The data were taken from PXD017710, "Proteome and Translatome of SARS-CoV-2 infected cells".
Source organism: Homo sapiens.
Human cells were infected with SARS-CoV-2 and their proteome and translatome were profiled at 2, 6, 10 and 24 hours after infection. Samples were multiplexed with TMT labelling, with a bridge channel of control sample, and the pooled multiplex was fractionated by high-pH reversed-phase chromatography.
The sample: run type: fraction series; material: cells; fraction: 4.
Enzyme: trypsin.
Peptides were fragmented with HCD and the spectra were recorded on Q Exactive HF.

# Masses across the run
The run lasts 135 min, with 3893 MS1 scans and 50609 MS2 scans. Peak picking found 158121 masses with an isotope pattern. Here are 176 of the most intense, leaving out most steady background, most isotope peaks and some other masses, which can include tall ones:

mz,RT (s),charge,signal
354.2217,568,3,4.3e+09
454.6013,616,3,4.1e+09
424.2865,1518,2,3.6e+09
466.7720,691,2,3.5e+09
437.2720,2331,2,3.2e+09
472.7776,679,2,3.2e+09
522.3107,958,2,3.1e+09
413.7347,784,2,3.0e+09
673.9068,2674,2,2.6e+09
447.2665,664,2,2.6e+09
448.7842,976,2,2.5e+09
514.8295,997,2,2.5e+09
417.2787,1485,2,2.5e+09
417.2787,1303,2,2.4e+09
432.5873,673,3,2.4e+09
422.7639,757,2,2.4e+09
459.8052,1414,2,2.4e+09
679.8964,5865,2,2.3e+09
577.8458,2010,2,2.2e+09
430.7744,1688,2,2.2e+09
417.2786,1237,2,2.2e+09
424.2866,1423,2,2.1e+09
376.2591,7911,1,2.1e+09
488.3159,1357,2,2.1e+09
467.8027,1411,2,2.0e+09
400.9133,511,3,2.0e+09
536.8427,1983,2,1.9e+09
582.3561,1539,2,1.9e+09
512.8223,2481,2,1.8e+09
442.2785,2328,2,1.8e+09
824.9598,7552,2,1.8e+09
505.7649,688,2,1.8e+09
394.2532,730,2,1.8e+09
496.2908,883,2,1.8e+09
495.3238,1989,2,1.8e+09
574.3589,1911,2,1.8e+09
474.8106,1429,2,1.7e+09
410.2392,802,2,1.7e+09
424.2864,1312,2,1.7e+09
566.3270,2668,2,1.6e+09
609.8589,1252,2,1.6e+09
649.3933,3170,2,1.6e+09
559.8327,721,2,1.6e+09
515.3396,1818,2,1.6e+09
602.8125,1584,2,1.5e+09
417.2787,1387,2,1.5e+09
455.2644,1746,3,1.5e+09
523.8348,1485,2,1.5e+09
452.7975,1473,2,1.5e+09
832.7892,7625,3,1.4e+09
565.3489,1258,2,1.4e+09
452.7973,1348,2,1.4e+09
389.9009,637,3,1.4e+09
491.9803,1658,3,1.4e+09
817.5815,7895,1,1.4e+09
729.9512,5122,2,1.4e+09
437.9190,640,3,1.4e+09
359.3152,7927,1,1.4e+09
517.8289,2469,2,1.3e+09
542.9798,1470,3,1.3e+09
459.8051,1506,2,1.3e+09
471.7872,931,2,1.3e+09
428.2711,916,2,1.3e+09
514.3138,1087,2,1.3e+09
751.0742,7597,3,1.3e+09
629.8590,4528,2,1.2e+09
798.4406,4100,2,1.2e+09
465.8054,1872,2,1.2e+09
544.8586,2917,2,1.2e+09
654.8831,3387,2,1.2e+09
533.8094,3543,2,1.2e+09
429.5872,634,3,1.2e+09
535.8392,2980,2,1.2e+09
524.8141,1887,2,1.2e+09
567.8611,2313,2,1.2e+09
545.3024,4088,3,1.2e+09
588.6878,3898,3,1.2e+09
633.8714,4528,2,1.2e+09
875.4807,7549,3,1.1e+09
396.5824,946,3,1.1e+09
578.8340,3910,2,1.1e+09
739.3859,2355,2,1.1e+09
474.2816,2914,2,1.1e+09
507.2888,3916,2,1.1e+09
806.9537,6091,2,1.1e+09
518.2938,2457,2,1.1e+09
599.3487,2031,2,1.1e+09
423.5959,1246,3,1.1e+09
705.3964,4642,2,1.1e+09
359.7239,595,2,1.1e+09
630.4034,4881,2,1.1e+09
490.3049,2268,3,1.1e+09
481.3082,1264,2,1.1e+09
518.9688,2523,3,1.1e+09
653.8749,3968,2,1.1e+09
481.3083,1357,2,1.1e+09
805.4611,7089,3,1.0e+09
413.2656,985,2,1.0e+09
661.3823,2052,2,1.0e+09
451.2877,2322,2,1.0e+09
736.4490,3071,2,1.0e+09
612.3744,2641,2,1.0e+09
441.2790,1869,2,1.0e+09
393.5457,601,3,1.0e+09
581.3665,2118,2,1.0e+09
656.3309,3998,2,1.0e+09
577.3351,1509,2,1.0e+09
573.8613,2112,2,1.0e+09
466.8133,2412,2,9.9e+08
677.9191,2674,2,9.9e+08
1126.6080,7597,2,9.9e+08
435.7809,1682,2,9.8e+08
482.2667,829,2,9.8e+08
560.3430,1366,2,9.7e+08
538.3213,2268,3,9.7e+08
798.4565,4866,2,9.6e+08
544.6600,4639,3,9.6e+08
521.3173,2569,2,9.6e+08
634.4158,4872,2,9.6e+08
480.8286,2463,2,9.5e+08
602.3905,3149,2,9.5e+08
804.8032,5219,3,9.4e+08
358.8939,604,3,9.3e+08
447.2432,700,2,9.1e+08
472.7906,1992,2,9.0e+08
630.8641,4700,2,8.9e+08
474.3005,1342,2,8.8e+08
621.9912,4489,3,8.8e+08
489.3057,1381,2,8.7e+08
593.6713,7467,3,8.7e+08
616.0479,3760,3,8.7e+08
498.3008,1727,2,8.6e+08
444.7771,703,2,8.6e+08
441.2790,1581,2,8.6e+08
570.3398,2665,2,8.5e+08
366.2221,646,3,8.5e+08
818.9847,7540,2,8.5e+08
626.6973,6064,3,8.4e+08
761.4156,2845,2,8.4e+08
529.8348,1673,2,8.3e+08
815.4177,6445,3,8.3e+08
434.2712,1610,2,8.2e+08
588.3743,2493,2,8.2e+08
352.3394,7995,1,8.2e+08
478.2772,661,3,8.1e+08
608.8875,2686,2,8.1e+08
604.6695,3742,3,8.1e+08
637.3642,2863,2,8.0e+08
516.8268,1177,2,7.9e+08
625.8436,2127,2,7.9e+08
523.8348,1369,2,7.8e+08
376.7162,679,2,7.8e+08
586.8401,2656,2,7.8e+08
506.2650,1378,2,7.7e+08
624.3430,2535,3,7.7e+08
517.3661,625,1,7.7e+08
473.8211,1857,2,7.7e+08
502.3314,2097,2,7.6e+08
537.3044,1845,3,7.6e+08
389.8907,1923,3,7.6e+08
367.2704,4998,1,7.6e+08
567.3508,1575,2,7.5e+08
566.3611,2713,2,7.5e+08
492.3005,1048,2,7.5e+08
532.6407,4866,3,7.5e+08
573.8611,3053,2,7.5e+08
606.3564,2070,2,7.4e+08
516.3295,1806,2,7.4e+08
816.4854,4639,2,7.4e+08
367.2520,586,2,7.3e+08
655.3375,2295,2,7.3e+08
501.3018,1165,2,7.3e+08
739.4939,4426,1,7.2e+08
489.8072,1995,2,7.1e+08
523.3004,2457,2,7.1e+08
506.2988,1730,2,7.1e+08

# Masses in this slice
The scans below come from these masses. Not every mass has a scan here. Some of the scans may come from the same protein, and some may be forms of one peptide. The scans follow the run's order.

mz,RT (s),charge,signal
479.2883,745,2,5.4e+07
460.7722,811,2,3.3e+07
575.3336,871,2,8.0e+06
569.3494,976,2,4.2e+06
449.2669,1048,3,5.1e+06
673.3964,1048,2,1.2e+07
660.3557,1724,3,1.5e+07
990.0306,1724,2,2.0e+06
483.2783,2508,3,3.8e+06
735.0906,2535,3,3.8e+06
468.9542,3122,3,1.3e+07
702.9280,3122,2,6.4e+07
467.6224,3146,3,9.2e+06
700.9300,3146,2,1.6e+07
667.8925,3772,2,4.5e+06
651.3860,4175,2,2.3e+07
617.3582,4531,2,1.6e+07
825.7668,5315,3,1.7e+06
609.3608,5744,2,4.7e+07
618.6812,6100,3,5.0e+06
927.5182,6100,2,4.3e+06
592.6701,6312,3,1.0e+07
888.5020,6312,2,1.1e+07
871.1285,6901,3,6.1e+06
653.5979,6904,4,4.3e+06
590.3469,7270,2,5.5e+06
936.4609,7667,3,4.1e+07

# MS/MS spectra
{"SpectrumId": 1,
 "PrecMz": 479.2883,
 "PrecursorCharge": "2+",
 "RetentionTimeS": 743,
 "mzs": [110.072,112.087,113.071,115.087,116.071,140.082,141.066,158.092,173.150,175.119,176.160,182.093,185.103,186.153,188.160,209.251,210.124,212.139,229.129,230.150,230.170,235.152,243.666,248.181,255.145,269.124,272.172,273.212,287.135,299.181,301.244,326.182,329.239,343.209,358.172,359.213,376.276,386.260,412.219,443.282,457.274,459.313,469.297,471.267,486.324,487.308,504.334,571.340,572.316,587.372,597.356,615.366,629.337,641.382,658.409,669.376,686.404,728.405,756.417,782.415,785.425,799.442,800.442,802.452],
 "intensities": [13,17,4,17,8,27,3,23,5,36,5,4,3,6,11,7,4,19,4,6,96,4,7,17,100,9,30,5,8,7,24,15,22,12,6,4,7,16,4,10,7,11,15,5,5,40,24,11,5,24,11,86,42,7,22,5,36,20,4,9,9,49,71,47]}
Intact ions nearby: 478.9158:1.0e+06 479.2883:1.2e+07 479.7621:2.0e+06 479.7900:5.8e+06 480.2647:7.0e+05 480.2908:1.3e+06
Assignment: [+229.1629]-VGTQAPR
Estimated confidence: near certain, 99%
Protein: Treacle protein (TCOF1, Q13428)
Fragment ions: {"112.087": "immonium R-NH3", "158.092": "y1-NH3+", "175.119": "y1+", "230.170": "whole tag", "255.145": "y2-NH3+", "269.124": "int. GTQ-H2O", "272.172": "y2+", "287.135": "int. GTQ", "301.244": "a1+", "326.182": "y3-NH3+", "329.239": "b1+", "343.209": "y3+", "358.172": "int. GTQA", "386.260": "b2+", "459.313": "a3+", "469.297": "b3-H2O+", "471.267": "y4+", "487.308": "b3+", "572.316": "y5+", "587.372": "a4+", "597.356": "b4-H2O+", "615.366": "b4+", "629.337": "y6+", "658.409": "a5+", "669.376": "b5-NH3+", "686.404": "b5+"}

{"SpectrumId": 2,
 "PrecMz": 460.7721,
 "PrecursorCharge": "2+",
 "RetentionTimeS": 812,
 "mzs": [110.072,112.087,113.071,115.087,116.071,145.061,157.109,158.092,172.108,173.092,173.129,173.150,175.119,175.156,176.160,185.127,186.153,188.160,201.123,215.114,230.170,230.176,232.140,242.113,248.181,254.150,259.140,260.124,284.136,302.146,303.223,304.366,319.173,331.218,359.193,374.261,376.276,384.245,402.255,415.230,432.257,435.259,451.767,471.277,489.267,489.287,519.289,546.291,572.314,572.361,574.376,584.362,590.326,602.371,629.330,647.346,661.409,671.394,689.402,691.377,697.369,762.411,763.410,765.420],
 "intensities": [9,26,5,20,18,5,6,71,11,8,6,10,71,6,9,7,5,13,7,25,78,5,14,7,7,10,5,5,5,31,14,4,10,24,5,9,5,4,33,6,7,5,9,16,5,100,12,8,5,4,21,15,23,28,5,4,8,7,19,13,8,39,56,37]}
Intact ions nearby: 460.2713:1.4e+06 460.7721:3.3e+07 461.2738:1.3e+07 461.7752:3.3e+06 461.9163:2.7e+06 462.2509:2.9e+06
Assignment: [+229.1629]-TASLSGR
Estimated confidence: near certain, 99%
Protein: Ethylmalonyl-CoA decarboxylase (ECHDC1, Q9NTX5)
Fragment ions: {"112.087": "immonium R-NH3", "145.061": "int. SG", "157.109": "y1-H2O+", "158.092": "y1-NH3+", "173.129": "int. SL-CO", "175.119": "y1+", "201.123": "int. SL", "215.114": "y2-NH3+", "230.170": "whole tag", "232.140": "y2+", "302.146": "y3-NH3+", "303.223": "a1+", "319.173": "y3+", "331.218": "b1+", "359.193": "int. ASLS", "374.261": "a2+", "384.245": "b2-H2O+", "402.255": "b2+", "415.230": "y4-NH3+", "432.257": "y4+", "451.767": "precursor-H2O++", "471.277": "b3-H2O+", "489.287": "b3+", "519.289": "y5+", "572.314": "y6-H2O+", "574.376": "a4+", "584.362": "b4-H2O+", "590.326": "y6+", "602.371": "b4+", "661.409": "a5+", "671.394": "b5-H2O+", "689.402": "b5+"}

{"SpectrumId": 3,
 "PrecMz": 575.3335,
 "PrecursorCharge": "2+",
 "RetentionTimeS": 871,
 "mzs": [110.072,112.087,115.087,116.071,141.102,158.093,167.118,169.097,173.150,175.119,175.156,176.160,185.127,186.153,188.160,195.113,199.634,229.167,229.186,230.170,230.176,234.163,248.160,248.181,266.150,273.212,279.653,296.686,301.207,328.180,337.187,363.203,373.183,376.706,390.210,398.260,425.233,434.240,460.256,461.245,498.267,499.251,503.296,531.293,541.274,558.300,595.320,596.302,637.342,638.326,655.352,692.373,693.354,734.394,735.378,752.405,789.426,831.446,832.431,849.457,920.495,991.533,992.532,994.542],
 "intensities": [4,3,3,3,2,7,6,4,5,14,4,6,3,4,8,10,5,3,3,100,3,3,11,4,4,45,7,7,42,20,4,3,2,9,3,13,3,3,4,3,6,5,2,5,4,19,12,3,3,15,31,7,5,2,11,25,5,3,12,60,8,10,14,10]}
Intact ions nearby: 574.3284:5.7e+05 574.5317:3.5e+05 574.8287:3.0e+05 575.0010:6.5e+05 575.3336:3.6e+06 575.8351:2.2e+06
Assignment: [+229.1629]-APPPPAAGSR
Estimated confidence: near certain, 99%
Protein: Transmembrane protein 238 (TMEM238, C9JI98)
Fragment ions: {"112.087": "immonium R-NH3", "141.102": "int. PA-CO", "158.093": "y1-NH3+", "167.118": "int. PP-CO", "169.097": "int. PA", "175.119": "y1+", "195.113": "int. PP", "230.170": "whole tag", "266.150": "int. PPA", "273.212": "a1+", "279.653": "y6++", "301.207": "b1+", "328.180": "y7++", "337.187": "int. PPAA", "363.203": "int. PPPA", "373.183": "y4-NH3+", "376.706": "y8++", "390.210": "y4+", "398.260": "b2+", "425.233": "y9++", "434.240": "int. PPPAA", "460.256": "int. PPPPA", "461.245": "y5+", "531.293": "int. PPPPAA", "541.274": "y6-NH3+", "558.300": "y6+", "637.342": "y7-H2O+", "638.326": "y7-NH3+", "655.352": "y7+", "734.394": "y8-H2O+", "735.378": "y8-NH3+", "752.405": "y8+", "831.446": "y9-H2O+", "832.431": "y9-NH3+", "849.457": "y9+"}

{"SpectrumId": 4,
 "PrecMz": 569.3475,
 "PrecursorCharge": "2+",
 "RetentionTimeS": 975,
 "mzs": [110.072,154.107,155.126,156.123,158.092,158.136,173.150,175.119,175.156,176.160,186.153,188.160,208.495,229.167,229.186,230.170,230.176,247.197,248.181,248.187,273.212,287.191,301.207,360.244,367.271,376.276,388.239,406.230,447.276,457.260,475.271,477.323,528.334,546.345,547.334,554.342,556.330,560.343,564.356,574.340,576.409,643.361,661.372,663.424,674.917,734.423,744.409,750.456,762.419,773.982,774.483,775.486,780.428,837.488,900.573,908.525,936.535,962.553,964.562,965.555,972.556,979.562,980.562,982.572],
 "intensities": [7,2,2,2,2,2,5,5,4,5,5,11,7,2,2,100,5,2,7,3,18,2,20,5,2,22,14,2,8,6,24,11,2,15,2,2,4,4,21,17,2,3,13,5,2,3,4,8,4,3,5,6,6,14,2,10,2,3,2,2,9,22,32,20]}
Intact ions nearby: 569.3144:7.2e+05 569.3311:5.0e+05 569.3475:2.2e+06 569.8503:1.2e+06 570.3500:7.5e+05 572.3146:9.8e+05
Assignment: [+229.1629]-ASSVSTK[+229.1629]
Estimated confidence: near certain, 99%
Protein: Treacle protein (TCOF1, Q13428) (or a close relative)
Fragment ions: {"230.170": "whole tag", "273.212": "a1+", "301.207": "b1+", "360.244": "a2+", "376.276": "y1+", "388.239": "b2+", "447.276": "a3+", "457.260": "b3-H2O+", "475.271": "b3+", "477.323": "y2+", "546.345": "y3-H2O+", "547.334": "y3-NH3+", "556.330": "b4-H2O+", "560.343": "precursor-H2O++", "564.356": "y3+", "574.340": "b4+", "643.361": "b5-H2O+", "661.372": "b5+", "663.424": "y4+", "734.423": "a6+", "744.409": "b6-H2O+", "750.456": "y5+", "762.419": "b6+", "837.488": "y6+"}

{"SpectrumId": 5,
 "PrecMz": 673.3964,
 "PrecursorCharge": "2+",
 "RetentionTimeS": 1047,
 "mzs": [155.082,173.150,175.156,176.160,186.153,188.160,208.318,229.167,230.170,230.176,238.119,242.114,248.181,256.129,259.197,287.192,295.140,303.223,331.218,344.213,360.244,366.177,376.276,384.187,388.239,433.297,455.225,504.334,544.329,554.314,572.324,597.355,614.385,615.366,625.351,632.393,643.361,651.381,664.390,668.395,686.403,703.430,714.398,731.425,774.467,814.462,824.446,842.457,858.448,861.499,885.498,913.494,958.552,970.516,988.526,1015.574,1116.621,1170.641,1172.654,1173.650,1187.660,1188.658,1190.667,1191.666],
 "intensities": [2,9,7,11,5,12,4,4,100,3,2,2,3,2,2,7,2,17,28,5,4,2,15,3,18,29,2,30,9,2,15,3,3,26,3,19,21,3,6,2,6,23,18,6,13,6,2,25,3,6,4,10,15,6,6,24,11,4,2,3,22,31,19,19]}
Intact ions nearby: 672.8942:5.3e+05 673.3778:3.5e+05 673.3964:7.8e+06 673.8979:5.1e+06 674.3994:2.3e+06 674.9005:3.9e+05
Assignment: [+229.1629]-TGPSAAQAGK[+229.1629]
Estimated confidence: near certain, 99%
Protein: Treacle protein (TCOF1, Q13428)
Fragment ions: {"155.082": "int. GP", "230.170": "whole tag", "238.119": "int. PSA-H2O", "242.114": "int. GPS", "256.129": "int. PSA", "303.223": "a1+", "331.218": "b1+", "360.244": "a2+", "376.276": "y1+", "388.239": "b2+", "433.297": "y2+", "455.225": "int. PSAAQ", "504.334": "y3+", "544.329": "a4+", "554.314": "b4-H2O+", "572.324": "b4+", "614.385": "y4-H2O+", "615.366": "y4-NH3+", "625.351": "b5-H2O+", "632.393": "y4+", "643.361": "b5+", "664.390": "precursor-H2O++", "686.403": "y5-NH3+", "703.430": "y5+", "714.398": "b6+", "774.467": "y6+", "814.462": "a7+", "824.446": "b7-H2O+", "842.457": "b7+", "861.499": "y7+", "885.498": "a8+", "913.494": "b8+", "958.552": "y8+", "970.516": "b9+", "1015.574": "y9+"}

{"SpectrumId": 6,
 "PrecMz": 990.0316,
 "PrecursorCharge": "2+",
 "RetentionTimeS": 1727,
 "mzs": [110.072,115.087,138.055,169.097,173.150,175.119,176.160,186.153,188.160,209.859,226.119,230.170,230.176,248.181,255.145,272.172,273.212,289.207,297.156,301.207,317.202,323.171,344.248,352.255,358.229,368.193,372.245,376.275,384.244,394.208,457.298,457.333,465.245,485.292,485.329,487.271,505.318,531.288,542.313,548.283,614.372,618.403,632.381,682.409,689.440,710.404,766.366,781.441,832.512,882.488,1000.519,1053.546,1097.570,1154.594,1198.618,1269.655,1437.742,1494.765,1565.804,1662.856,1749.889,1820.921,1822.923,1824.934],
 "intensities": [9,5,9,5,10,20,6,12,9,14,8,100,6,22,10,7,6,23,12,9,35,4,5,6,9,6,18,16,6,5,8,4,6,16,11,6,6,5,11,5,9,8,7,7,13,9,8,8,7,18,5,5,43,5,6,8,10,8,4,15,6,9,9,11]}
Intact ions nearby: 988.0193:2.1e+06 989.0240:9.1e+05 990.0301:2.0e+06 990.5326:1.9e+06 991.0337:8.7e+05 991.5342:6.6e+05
Assignment: [+229.1629]-SPAGPAATPAQAQAASTPR
Estimated confidence: near certain, 99%
Protein: Treacle protein (TCOF1, Q13428)
Fragment ions: {"175.119": "y1+", "226.119": "int. PAG", "230.170": "whole tag", "255.145": "y2-NH3+", "272.172": "y2+", "289.207": "a1+", "297.156": "int. PAQ", "317.202": "b1+", "323.171": "int. PAGP", "368.193": "int. PAQA", "394.208": "int. PAGPA", "457.298": "a3+", "465.245": "y9++", "485.292": "b3+", "531.288": "y5+", "542.313": "b4+", "682.409": "a6+", "710.404": "b6+", "781.441": "b7+", "882.488": "b8+", "1000.519": "y10+", "1097.570": "y11+", "1198.618": "y12+", "1269.655": "y13+", "1437.742": "y15+", "1494.765": "y16+", "1565.804": "y17+", "1662.856": "y18+"}

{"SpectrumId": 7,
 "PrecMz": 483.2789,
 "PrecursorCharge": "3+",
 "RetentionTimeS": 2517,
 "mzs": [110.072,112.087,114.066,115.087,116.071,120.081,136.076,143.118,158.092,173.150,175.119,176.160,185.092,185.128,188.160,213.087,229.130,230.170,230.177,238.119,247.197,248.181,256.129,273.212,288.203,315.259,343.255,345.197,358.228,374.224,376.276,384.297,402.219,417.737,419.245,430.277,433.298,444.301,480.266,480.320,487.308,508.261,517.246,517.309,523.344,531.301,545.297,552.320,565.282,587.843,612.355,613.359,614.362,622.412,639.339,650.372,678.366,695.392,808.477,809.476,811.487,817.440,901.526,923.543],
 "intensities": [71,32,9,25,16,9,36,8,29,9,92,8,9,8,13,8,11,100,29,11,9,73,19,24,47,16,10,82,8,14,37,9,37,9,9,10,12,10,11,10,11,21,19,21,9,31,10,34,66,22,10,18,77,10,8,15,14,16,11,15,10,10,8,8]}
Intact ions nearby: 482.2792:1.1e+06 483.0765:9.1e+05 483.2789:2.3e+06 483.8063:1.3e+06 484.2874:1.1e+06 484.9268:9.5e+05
Assignment: [+229.1629]-DYGLRPSALAR
Estimated confidence: near certain, 99%
Protein: Transmembrane protein 238 (TMEM238, C9JI98)
Fragment ions: {"112.087": "immonium R-NH3", "136.076": "immonium Y", "158.092": "y1-NH3+", "175.119": "y1+", "229.130": "y2-NH3+", "230.170": "whole tag", "238.119": "int. PSA-H2O", "256.129": "int. PSA", "345.197": "b1+", "417.737": "b5++", "430.277": "y4+", "480.266": "a2+", "508.261": "b2+", "517.309": "y5+", "545.297": "b8++", "552.320": "y10++", "565.282": "b3+", "614.362": "y6+", "650.372": "a4+", "678.366": "b4+", "817.440": "b5-NH3+", "923.543": "y9-NH3+"}

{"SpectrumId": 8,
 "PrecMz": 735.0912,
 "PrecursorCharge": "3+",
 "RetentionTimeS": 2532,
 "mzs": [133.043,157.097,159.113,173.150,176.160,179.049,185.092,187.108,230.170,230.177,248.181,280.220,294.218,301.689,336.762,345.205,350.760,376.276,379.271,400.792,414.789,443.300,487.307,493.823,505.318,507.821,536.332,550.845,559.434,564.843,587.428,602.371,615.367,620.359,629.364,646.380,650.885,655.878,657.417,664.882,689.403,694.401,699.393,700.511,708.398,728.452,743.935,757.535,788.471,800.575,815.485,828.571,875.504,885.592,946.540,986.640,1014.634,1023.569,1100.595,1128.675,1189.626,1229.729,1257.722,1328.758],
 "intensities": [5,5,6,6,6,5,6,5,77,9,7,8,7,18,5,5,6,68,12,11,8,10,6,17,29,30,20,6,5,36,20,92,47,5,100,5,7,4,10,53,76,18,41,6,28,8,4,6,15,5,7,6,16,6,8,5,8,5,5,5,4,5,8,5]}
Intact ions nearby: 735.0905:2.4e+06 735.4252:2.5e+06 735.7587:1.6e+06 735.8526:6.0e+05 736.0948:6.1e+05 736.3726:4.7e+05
Assignment: [+229.1629]-K[+229.1629]LGAGEGGEASVSPEK[+229.1629]
Estimated confidence: near certain, 99%
Protein: Treacle protein (TCOF1, Q13428)
Fragment ions: {"157.097": "int. SP-CO", "159.113": "int. SV-CO", "185.092": "int. SP", "187.108": "int. SV", "230.170": "whole tag", "294.218": "b1++", "301.689": "y3++", "345.205": "y4++", "350.760": "b2++", "376.276": "y1+", "379.271": "b3++", "414.789": "b4++", "443.300": "b5++", "487.307": "y2-H2O+", "505.318": "y2+", "507.821": "b6++", "536.332": "b7++", "559.434": "a1+", "564.843": "b8++", "587.428": "b1+", "602.371": "y3+", "620.359": "b9-H2O++", "629.364": "b9++", "655.878": "b10-H2O++", "664.882": "b10++", "689.403": "y4+", "699.393": "b11-H2O++", "700.511": "b2+", "708.398": "b11++", "757.535": "b3+", "788.471": "y5+", "800.575": "a4+", "828.571": "b4+", "875.504": "y6+", "885.592": "b5+", "946.540": "y7+", "986.640": "a6+", "1014.634": "b6+", "1128.675": "b8+", "1189.626": "y10+", "1229.729": "a9+", "1257.722": "b9+", "1328.758": "b10+"}

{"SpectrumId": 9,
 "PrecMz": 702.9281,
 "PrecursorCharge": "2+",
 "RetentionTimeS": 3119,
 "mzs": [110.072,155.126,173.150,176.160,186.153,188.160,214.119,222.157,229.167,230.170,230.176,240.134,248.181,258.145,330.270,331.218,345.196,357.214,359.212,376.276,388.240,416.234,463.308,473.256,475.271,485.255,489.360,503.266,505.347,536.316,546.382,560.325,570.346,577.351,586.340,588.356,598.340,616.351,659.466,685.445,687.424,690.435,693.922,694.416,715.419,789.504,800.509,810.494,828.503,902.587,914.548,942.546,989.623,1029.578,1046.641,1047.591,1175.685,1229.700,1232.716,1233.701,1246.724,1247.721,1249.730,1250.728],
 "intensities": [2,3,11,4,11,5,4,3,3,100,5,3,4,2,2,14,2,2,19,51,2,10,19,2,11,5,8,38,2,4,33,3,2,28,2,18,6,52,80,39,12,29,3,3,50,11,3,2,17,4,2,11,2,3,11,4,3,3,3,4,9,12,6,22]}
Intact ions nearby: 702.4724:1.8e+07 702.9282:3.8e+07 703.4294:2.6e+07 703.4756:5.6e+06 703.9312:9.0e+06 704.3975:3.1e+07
Assignment: [+229.1629]-EGSLVINSK[+229.1629]
Estimated confidence: near certain, 99%
Protein: FACT complex subunit SPT16 (SUPT16H, Q9Y5B9)
Fragment ions: {"230.170": "whole tag", "240.134": "int. GSL-H2O", "258.145": "int. GSL", "331.218": "a1+", "357.214": "int. GSLV", "359.212": "b1+", "376.276": "y1+", "388.240": "a2+", "416.234": "b2+", "463.308": "y2+", "475.271": "a3+", "485.255": "b3-H2O+", "503.266": "b3+", "560.325": "y3-NH3+", "577.351": "y3+", "588.356": "a4+", "598.340": "b4-H2O+", "616.351": "b4+", "687.424": "a5+", "690.435": "y4+", "693.922": "precursor-H2O++", "694.416": "precursor-NH3++", "715.419": "b5+", "789.504": "y5+", "800.509": "a6+", "810.494": "b6-H2O+", "828.503": "b6+", "902.587": "y6+", "914.548": "a7+", "942.546": "b7+", "989.623": "y7+", "1029.578": "b8+", "1046.641": "y8+"}

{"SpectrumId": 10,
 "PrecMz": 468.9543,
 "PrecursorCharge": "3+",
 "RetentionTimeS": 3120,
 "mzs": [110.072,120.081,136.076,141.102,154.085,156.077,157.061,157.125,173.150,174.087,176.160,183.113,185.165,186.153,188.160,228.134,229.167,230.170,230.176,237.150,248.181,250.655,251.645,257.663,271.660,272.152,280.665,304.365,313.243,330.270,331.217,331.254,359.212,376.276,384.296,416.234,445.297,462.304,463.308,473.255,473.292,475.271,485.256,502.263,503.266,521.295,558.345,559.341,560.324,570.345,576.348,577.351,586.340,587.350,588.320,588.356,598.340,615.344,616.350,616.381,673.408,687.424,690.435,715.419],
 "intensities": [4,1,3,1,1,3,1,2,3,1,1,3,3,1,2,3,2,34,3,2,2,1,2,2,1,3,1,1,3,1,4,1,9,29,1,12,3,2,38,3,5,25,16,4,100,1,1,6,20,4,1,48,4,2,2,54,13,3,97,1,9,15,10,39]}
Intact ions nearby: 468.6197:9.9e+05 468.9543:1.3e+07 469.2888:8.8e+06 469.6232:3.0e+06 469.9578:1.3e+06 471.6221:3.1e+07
The same neutral mass as scan 9, at another charge and at about the same time. Shared peaks include scan 9's b2+, b3+, b4+, b5+, y1+, y2+, y3+ and y4+.
Assignment: [+229.1629]-EGSLVINSK[+229.1629]
Estimated confidence: near certain, 99%
Protein: FACT complex subunit SPT16 (SUPT16H, Q9Y5B9)
Fragment ions: {"228.134": "int. IN", "230.170": "whole tag", "280.665": "y3-NH3++", "331.217": "a1+", "359.212": "b1+", "376.276": "y1+", "416.234": "b2+", "445.297": "y2-H2O+", "463.308": "y2+", "475.271": "a3+", "485.256": "b3-H2O+", "503.266": "b3+", "559.341": "y3-H2O+", "560.324": "y3-NH3+", "577.351": "y3+", "588.356": "a4+", "598.340": "b4-H2O+", "616.350": "b4+", "673.408": "y4-NH3+", "687.424": "a5+", "690.435": "y4+", "715.419": "b5+"}

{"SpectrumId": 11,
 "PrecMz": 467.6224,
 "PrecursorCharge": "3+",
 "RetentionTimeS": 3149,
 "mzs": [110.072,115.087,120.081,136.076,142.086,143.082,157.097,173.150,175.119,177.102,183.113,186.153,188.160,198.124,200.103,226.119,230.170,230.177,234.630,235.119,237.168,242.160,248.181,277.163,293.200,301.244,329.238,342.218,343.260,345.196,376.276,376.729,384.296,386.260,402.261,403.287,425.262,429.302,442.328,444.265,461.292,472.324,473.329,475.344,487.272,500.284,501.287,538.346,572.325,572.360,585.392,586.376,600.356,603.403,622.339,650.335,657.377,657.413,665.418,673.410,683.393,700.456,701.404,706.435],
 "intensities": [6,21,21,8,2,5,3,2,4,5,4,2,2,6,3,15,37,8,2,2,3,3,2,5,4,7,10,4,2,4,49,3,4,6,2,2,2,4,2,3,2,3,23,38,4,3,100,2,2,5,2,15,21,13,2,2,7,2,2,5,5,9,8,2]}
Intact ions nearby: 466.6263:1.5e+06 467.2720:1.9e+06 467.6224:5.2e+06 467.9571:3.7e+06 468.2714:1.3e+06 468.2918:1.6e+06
Assignment: [+229.1629]-VGDVTPQVK[+229.1629]
Estimated confidence: near certain, 99%
Protein: Treacle protein (TCOF1, Q13428)
Fragment ions: {"198.124": "int. PQ-CO", "226.119": "int. PQ", "230.170": "whole tag", "301.244": "a1+", "329.238": "b1+", "342.218": "y4-NH3++", "376.276": "y1+", "386.260": "b2+", "475.344": "y2+", "501.287": "b3+", "572.360": "a4+", "585.392": "y3-H2O+", "586.376": "y3-NH3+", "600.356": "b4+", "603.403": "y3+", "673.410": "a5+", "683.393": "b5-H2O+", "700.456": "y4+", "701.404": "b5+"}

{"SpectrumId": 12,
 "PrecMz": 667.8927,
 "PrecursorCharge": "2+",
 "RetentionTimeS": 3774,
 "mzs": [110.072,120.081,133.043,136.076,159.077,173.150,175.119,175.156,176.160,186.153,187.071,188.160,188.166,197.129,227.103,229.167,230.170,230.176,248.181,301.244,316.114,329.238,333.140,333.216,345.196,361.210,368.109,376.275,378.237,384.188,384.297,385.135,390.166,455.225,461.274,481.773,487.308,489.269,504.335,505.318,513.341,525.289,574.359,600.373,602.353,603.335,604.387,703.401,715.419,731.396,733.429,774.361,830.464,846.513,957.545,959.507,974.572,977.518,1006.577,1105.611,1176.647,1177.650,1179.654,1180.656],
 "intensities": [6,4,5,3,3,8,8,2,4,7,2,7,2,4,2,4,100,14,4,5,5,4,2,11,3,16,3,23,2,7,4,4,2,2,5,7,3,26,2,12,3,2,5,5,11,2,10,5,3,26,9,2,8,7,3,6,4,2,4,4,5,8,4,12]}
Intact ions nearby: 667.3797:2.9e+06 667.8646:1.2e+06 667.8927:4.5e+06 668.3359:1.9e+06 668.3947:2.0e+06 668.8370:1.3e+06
Assignment: [+229.1629]-MQLEVEK[+229.1629]
Estimated confidence: near certain, 99%
Protein: Myocardin-related transcription factor B (MRTFB, Q9ULH7)
Fragment ions: {"230.170": "whole tag", "333.216": "a1+", "361.210": "b1+", "376.275": "y1+", "461.274": "a2+", "487.308": "y2-H2O+", "489.269": "b2+", "505.318": "y2+", "574.359": "a3+", "602.353": "b3+", "604.387": "y3+", "703.401": "a4+", "715.419": "y4-H2O+", "731.396": "b4+", "733.429": "y4+", "830.464": "b5+", "846.513": "y5+", "957.545": "y6-NH3+", "959.507": "b6+", "974.572": "y6+"}

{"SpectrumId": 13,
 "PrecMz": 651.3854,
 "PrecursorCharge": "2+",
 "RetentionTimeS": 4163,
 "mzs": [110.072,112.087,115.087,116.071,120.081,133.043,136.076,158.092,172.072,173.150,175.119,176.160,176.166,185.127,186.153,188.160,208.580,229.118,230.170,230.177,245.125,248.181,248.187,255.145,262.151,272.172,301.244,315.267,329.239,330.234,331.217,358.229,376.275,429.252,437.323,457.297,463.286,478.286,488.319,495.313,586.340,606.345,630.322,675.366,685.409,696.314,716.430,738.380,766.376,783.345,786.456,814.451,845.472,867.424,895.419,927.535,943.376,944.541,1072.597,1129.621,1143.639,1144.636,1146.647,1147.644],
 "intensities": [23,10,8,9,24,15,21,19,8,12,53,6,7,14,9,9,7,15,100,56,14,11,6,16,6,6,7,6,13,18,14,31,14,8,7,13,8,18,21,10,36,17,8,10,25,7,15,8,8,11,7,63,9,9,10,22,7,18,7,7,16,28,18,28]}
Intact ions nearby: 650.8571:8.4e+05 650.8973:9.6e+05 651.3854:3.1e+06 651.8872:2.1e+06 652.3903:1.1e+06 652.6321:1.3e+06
Assignment: [+229.1629]-QVEVELLSR
Estimated confidence: near certain, 99%
Protein: Ceramide synthase 2 (CERS2, Q96G23)
Fragment ions: {"112.087": "immonium R-NH3", "158.092": "y1-NH3+", "175.119": "y1+", "230.170": "whole tag", "245.125": "y2-NH3+", "262.151": "y2+", "330.234": "a1+", "358.229": "b1+", "457.297": "b2+", "488.319": "y4+", "586.340": "b3+", "685.409": "b4+", "716.430": "y6+", "786.456": "a5+", "814.451": "b5+", "845.472": "y7+", "927.535": "b6+", "944.541": "y8+"}

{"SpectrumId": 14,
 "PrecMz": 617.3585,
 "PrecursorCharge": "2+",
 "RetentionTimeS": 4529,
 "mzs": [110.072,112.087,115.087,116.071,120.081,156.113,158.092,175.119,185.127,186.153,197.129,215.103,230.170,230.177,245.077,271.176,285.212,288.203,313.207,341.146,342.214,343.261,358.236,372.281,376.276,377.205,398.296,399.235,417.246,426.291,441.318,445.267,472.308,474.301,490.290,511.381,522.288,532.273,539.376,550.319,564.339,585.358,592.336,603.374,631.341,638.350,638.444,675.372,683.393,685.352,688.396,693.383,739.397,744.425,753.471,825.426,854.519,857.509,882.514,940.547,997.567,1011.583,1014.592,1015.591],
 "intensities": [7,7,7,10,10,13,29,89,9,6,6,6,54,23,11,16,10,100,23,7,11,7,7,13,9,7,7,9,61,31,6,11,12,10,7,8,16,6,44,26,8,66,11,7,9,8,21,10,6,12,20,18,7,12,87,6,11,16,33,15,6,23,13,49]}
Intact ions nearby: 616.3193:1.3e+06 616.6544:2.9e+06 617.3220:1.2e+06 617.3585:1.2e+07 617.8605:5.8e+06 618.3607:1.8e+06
Assignment: [+229.1629]-M[+15.9949]LLVDELR
Estimated confidence: near certain, 99%
Protein: ADP-ribosylation factor 4 (ARF4, P18085)
Fragment ions: {"112.087": "immonium R-NH3", "158.092": "y1-NH3+", "175.119": "y1+", "230.170": "whole tag", "271.176": "y2-NH3+", "288.203": "y2+", "377.205": "b1+", "399.235": "y3-H2O+", "417.246": "y3+", "426.291": "b2-CH4SO+", "490.290": "b2+", "532.273": "y4+", "539.376": "b3-CH4SO+", "585.358": "b3-H2O+", "603.374": "b3+", "631.341": "y5+", "638.444": "b4-CH4SO+", "744.425": "y6+", "753.471": "b5-CH4SO+", "857.509": "y7+", "882.514": "b6-CH4SO+"}

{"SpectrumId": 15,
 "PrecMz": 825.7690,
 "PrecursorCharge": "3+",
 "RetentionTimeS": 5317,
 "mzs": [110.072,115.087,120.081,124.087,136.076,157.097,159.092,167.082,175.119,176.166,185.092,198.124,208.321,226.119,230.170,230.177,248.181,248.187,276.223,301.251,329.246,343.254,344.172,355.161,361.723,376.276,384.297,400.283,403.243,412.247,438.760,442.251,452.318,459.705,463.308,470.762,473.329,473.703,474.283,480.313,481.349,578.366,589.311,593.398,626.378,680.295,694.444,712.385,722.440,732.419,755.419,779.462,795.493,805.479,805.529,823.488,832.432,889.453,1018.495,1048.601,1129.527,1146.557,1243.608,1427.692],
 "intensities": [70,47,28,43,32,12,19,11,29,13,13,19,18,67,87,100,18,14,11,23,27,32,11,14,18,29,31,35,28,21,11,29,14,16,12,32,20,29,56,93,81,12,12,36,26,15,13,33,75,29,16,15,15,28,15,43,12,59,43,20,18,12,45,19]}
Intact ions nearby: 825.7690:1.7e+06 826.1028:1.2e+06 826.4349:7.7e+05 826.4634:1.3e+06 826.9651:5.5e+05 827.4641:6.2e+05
Assignment: [+229.1629]-LHLETPQPSPQEGGSVDIWR
Estimated confidence: near certain, 99%
Protein: Cdc42 effector protein 2 (CDC42EP2, O14613)
Fragment ions: {"110.072": "immonium H", "157.097": "int. PS-CO", "159.092": "immonium W", "167.082": "int. PS-H2O", "175.119": "y1+", "185.092": "int. PS", "198.124": "int. PQ-CO", "226.119": "int. PQ", "230.170": "whole tag", "343.254": "b1+", "344.172": "y2-NH3+", "355.161": "int. PQE", "361.723": "b4++", "403.243": "b5-H2O++", "412.247": "b5++", "452.318": "a2+", "474.283": "y3+", "480.313": "b2+", "589.311": "y4+", "593.398": "b3+", "694.444": "a4+", "722.440": "b4+", "795.493": "a5+", "805.479": "b5-H2O+", "823.488": "b5+", "832.432": "y7+", "889.453": "y8+", "1018.495": "y9+", "1048.601": "b7+", "1129.527": "y10-NH3+", "1146.557": "y10+", "1243.608": "y11+", "1427.692": "y13+"}

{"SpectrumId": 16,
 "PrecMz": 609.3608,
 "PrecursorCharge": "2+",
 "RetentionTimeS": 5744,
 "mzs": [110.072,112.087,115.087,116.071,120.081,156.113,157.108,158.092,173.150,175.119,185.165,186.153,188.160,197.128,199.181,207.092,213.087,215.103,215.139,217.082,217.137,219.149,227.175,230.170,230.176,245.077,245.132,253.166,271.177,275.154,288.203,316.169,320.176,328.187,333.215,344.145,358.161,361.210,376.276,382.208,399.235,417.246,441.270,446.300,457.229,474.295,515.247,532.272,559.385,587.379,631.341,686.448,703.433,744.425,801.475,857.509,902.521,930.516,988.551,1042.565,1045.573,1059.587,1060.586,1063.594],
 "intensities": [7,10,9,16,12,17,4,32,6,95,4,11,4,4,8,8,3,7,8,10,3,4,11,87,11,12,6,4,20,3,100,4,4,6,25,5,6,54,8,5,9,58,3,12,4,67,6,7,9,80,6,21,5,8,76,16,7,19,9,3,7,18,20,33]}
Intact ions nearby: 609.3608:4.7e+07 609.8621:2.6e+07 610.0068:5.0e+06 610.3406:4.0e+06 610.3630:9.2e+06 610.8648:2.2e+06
Relative to scan 14, this peptide measures about 16.00 Da lighter. Shared peaks include scan 14's y1+, y2+, y3+, y4+, y5+, y6+ and y7+. Moved by the same mass: that scan's b1+ to 361.210, b2+ to 474.295, b3+ to 587.379.
Assignment: [+229.1629]-MLLVDELR
Estimated confidence: near certain, 99%
Protein: ADP-ribosylation factor 4 (ARF4, P18085)
Fragment ions: {"112.087": "immonium R-NH3", "157.108": "y1-H2O+", "158.092": "y1-NH3+", "175.119": "y1+", "199.181": "int. LL-CO", "215.103": "int. VD", "217.082": "int. DE-CO", "227.175": "int. LL", "230.170": "whole tag", "245.077": "int. DE", "271.177": "y2-NH3+", "288.203": "y2+", "328.187": "int. LVD", "333.215": "a1+", "344.145": "int. VDE", "358.161": "int. DEL", "361.210": "b1+", "399.235": "y3-H2O+", "417.246": "y3+", "441.270": "int. LLVD", "446.300": "a2+", "457.229": "int. LVDE", "474.295": "b2+", "515.247": "y4-NH3+", "532.272": "y4+", "559.385": "a3+", "587.379": "b3+", "631.341": "y5+", "686.448": "b4+", "744.425": "y6+", "801.475": "b5+", "857.509": "y7+", "902.521": "a6+", "930.516": "b6+"}

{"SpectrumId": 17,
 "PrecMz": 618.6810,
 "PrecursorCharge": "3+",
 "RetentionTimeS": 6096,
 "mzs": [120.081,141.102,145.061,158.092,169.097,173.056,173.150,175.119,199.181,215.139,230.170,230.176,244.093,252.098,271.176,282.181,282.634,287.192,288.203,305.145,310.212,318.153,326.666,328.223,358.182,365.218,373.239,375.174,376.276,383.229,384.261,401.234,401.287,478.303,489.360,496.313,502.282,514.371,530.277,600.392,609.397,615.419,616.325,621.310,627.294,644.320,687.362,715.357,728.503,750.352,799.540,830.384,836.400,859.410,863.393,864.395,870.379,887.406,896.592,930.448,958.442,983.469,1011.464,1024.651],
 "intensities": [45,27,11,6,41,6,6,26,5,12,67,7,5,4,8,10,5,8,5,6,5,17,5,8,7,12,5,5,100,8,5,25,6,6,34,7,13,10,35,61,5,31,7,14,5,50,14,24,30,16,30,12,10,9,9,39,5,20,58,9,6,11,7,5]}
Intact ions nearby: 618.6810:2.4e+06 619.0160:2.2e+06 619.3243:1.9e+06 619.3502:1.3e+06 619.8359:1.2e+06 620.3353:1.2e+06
Assignment: [+229.1629]-GNENAN[+0.9840]GAPAITLLIR
Estimated confidence: near certain, 99%
Protein: FACT complex subunit SPT16 (SUPT16H, Q9Y5B9)
Fragment ions: {"158.092": "y1-NH3+", "175.119": "y1+", "230.170": "whole tag", "244.093": "int. AN[+0.9840]G", "271.176": "y2-NH3+", "282.181": "int. PAI", "287.192": "b1+", "288.203": "y2+", "310.212": "int. ITL-H2O", "328.223": "int. ITL", "373.239": "a2+", "383.229": "int. PAIT", "384.261": "y3-NH3+", "401.234": "b2+", "401.287": "y3+", "496.313": "int. PAITL", "502.282": "a3+", "514.371": "y4+", "530.277": "b3+", "609.397": "int. PAITLL", "615.419": "y5+", "616.325": "a4+", "627.294": "b4-NH3+", "644.320": "b4+", "687.362": "a5+", "715.357": "b5+", "728.503": "y6+", "799.540": "y7+", "830.384": "b6+", "859.410": "a7+", "870.379": "b7-NH3+", "887.406": "b7+", "896.592": "y8+", "930.448": "a8+", "958.442": "b8+", "1024.651": "y10+"}

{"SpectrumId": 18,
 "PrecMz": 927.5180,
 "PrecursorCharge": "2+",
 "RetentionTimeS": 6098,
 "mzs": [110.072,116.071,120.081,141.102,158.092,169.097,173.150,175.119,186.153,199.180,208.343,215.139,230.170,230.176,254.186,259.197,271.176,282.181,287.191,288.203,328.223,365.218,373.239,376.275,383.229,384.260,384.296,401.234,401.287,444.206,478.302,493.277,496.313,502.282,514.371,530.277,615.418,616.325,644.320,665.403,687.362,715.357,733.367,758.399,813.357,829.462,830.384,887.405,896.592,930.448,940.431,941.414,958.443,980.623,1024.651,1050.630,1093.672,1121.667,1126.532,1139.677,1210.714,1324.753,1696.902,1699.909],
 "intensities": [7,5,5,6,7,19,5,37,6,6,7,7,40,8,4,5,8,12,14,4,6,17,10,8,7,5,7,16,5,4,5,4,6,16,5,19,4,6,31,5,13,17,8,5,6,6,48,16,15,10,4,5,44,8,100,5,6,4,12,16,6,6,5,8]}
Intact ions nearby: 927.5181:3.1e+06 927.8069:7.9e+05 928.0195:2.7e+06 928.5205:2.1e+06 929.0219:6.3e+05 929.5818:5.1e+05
The same neutral mass as scan 17, in a different charge state and at about the same time. Recurring here: scan 17's b8+, y1+, y2+, y3+, y4+, y5+, y8+ and y10+.
Assignment: [+229.1629]-GNENAN[+0.9840]GAPAITLLIR
Estimated confidence: near certain, 99%
Protein: FACT complex subunit SPT16 (SUPT16H, Q9Y5B9)
Fragment ions: {"141.102": "int. AP-CO", "158.092": "y1-NH3+", "169.097": "int. AP", "175.119": "y1+", "215.139": "int. IT", "230.170": "whole tag", "259.197": "a1+", "271.176": "y2-NH3+", "282.181": "int. PAI", "287.191": "b1+", "288.203": "y2+", "328.223": "int. ITL", "373.239": "a2+", "383.229": "int. PAIT", "384.260": "y3-NH3+", "401.234": "b2+", "401.287": "y3+", "496.313": "int. PAITL", "502.282": "a3+", "514.371": "y4+", "530.277": "b3+", "615.418": "y5+", "616.325": "a4+", "644.320": "b4+", "687.362": "a5+", "715.357": "b5+", "813.357": "b6-NH3+", "830.384": "b6+", "887.405": "b7+", "896.592": "y8+", "930.448": "a8+", "940.431": "b8-H2O+", "941.414": "b8-NH3+", "958.443": "b8+", "1024.651": "y10+", "1121.667": "y11-H2O+", "1126.532": "b10+", "1139.677": "y11+", "1210.714": "y12+", "1324.753": "y13+"}

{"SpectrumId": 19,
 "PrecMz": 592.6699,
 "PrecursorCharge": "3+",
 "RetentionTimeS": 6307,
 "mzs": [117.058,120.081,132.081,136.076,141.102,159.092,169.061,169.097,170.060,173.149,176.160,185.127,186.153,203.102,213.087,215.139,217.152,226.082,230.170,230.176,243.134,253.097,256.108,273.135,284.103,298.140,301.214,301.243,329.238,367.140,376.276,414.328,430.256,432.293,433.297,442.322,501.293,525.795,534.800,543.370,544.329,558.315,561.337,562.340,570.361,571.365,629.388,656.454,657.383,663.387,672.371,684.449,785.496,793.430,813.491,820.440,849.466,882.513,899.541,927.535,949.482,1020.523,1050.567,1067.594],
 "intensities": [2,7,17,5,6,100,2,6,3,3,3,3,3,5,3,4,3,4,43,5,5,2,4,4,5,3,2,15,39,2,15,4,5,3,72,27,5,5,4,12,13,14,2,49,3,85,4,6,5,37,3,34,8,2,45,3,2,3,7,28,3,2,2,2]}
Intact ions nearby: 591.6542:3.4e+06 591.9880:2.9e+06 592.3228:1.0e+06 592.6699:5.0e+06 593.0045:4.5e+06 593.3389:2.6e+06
Assignment: [+229.1629]-VIELENWTEGK[+229.1629]
Estimated confidence: near certain, 99%
Protein: Ethylmalonyl-CoA decarboxylase (ECHDC1, Q9NTX5)
Fragment ions: {"159.092": "immonium W", "215.139": "int. IE-CO", "217.152": "y2++", "230.170": "whole tag", "243.134": "int. IE", "301.243": "a1+", "329.238": "b1+", "376.276": "y1+", "414.328": "a2+", "433.297": "y2+", "442.322": "b2+", "543.370": "a3+", "544.329": "y3-H2O+", "562.340": "y3+", "571.365": "b3+", "656.454": "a4+", "663.387": "y4+", "684.449": "b4+", "785.496": "a5+", "813.491": "b5+", "849.466": "y5+", "899.541": "a6+", "927.535": "b6+"}

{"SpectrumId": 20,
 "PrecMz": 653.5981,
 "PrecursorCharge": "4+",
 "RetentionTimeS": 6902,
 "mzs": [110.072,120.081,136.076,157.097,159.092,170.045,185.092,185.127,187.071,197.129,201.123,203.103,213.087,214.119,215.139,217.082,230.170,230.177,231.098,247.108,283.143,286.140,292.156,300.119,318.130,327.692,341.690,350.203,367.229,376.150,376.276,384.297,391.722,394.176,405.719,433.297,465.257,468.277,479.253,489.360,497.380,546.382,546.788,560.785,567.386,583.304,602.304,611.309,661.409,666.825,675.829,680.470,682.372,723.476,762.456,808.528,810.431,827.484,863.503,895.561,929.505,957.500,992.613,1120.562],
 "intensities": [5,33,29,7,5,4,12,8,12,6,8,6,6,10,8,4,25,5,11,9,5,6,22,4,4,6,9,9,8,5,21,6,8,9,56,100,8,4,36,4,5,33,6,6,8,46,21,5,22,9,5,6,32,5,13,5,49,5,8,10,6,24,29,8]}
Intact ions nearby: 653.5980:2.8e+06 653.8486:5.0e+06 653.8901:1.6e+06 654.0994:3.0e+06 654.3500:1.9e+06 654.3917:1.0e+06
Assignment: [+229.1629]-HTDVQFYTEVGEITTDLGK[+229.1629]
Estimated confidence: near certain, 99%
Protein: FACT complex subunit SPT16 (SUPT16H, Q9Y5B9)
Fragment ions: {"110.072": "immonium H", "120.081": "immonium F", "136.076": "immonium Y", "157.097": "int. VG", "185.092": "int. TT-H2O", "187.071": "int. GE", "197.129": "int. IT-H2O", "203.103": "int. TT", "213.087": "int. TE-H2O", "215.139": "int. IT", "217.082": "int. TD", "230.170": "whole tag", "231.098": "int. TE", "286.140": "int. EVG", "292.156": "b3++", "300.119": "int. TTD-H2O", "318.130": "int. TTD", "341.690": "b4++", "367.229": "b1+", "376.276": "y1+", "405.719": "b5++", "433.297": "y2+", "468.277": "b2+", "479.253": "b6++", "546.382": "y3+", "560.785": "b7++", "583.304": "b3+", "602.304": "b8-H2O++", "611.309": "b8++", "661.409": "y4+", "666.825": "b9-H2O++", "675.829": "b9++", "682.372": "b4+", "762.456": "y5+", "810.431": "b5+", "863.503": "y6+", "929.505": "a6+", "957.500": "b6+", "1120.562": "b7+"}

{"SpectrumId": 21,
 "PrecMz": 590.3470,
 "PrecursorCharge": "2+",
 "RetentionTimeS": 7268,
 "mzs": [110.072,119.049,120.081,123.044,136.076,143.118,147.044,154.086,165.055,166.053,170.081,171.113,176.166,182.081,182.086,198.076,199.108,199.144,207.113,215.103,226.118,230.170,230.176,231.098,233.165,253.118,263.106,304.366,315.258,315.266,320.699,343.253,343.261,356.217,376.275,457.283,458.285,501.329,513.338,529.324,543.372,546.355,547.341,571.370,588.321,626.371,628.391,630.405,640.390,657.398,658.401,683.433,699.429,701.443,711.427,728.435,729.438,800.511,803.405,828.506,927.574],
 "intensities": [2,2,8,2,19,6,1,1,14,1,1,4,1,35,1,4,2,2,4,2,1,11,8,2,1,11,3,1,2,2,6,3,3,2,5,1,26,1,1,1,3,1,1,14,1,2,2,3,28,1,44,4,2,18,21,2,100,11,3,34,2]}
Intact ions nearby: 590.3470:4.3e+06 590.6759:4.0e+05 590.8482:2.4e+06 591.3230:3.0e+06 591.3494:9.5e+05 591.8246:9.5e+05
Assignment: [+229.1629]-IDISAVVAY
Estimated confidence: near certain, 99%
Protein: FACT complex subunit SPT16 (SUPT16H, Q9Y5B9)
Fragment ions: {"136.076": "immonium Y", "143.118": "int. AV-CO", "171.113": "int. AV", "182.081": "y1+", "199.144": "int. VV", "230.170": "whole tag", "253.118": "y2+", "315.258": "a1+", "343.253": "b1+", "458.285": "b2+", "543.372": "a3+", "571.370": "b3+", "630.405": "a4+", "640.390": "b4-H2O+", "658.401": "b4+", "701.443": "a5+", "711.427": "b5-H2O+", "729.438": "b5+", "800.511": "a6+", "828.506": "b6+", "927.574": "b7+"}

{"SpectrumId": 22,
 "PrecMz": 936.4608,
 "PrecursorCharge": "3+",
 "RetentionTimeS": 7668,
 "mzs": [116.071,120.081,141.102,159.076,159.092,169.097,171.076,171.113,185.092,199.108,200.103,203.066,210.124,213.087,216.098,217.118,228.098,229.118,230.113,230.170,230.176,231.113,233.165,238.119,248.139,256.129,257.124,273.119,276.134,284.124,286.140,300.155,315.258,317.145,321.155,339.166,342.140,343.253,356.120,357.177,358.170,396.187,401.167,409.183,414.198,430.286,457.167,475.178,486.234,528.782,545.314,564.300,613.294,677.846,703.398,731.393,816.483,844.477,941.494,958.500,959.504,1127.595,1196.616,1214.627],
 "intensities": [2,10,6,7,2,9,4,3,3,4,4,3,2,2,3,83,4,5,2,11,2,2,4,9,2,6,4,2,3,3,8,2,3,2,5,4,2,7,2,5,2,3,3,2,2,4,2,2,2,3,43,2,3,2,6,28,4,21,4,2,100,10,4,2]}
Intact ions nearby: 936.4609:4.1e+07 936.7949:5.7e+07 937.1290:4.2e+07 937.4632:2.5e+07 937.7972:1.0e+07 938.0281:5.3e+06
Assignment: none found

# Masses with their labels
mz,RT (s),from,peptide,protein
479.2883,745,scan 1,[+229.1629]-VGTQAPR,TCOF1
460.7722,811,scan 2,[+229.1629]-TASLSGR,ECHDC1
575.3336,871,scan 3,[+229.1629]-APPPPAAGSR,TMEM238
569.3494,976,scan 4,[+229.1629]-ASSVSTK[+229.1629],TCOF1 (or a close relative)
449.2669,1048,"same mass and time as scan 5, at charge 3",[+229.1629]-TGPSAAQAGK[+229.1629],TCOF1
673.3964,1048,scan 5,[+229.1629]-TGPSAAQAGK[+229.1629],TCOF1
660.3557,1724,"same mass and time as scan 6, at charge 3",[+229.1629]-SPAGPAATPAQAQAASTPR,TCOF1
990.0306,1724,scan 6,[+229.1629]-SPAGPAATPAQAQAASTPR,TCOF1
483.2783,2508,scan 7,[+229.1629]-DYGLRPSALAR,TMEM238
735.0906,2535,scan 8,[+229.1629]-K[+229.1629]LGAGEGGEASVSPEK[+229.1629],TCOF1
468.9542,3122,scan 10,[+229.1629]-EGSLVINSK[+229.1629],SUPT16H
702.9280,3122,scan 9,[+229.1629]-EGSLVINSK[+229.1629],SUPT16H
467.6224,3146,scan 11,[+229.1629]-VGDVTPQVK[+229.1629],TCOF1
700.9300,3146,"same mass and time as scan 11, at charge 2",[+229.1629]-VGDVTPQVK[+229.1629],TCOF1
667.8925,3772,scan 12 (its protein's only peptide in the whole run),[+229.1629]-MQLEVEK[+229.1629],MRTFB (rests on one peptide)
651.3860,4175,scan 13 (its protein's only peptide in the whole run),[+229.1629]-QVEVELLSR,CERS2 (rests on one peptide)
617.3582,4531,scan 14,[+229.1629]-M[+15.9949]LLVDELR,ARF4
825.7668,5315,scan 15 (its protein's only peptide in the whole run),[+229.1629]-LHLETPQPSPQEGGSVDIWR,CDC42EP2 (rests on one peptide)
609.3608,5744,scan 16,[+229.1629]-MLLVDELR,ARF4
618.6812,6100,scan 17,[+229.1629]-GNENAN[+0.9840]GAPAITLLIR,SUPT16H
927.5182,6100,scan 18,[+229.1629]-GNENAN[+0.9840]GAPAITLLIR,SUPT16H
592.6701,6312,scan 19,[+229.1629]-VIELENWTEGK[+229.1629],ECHDC1
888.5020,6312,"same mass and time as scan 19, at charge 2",[+229.1629]-VIELENWTEGK[+229.1629],ECHDC1
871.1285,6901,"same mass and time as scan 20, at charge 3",[+229.1629]-HTDVQFYTEVGEITTDLGK[+229.1629],SUPT16H
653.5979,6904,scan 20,[+229.1629]-HTDVQFYTEVGEITTDLGK[+229.1629],SUPT16H
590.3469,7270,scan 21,[+229.1629]-IDISAVVAY,SUPT16H
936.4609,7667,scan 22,unassigned,-

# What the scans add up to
- Scans 1, 4, 5, 6, 8 and 11: 6 peptides of Treacle protein (TCOF1, Q13428). These scans cover residues 225-231, 245-253, 661-667, 919-928, 967-985 and 1366-1381 of its 1488 residues. 1 of the peptides could also come from a close relative.
- Scans 2 and 19: 2 peptides of Ethylmalonyl-CoA decarboxylase (ECHDC1, Q9NTX5). These scans cover residues 14-20 and 90-100 of its 307 residues.
- Scans 3 and 7: 2 peptides of Transmembrane protein 238 (TMEM238, C9JI98). These scans cover residues 104-114 and 146-155 of its 176 residues.
- Scans 9, 10, 17, 18, 20 and 21: 4 peptides of FACT complex subunit SPT16 (SUPT16H, Q9Y5B9). These scans cover residues 93-108, 162-170, 358-366 and 735-753 of its 1047 residues.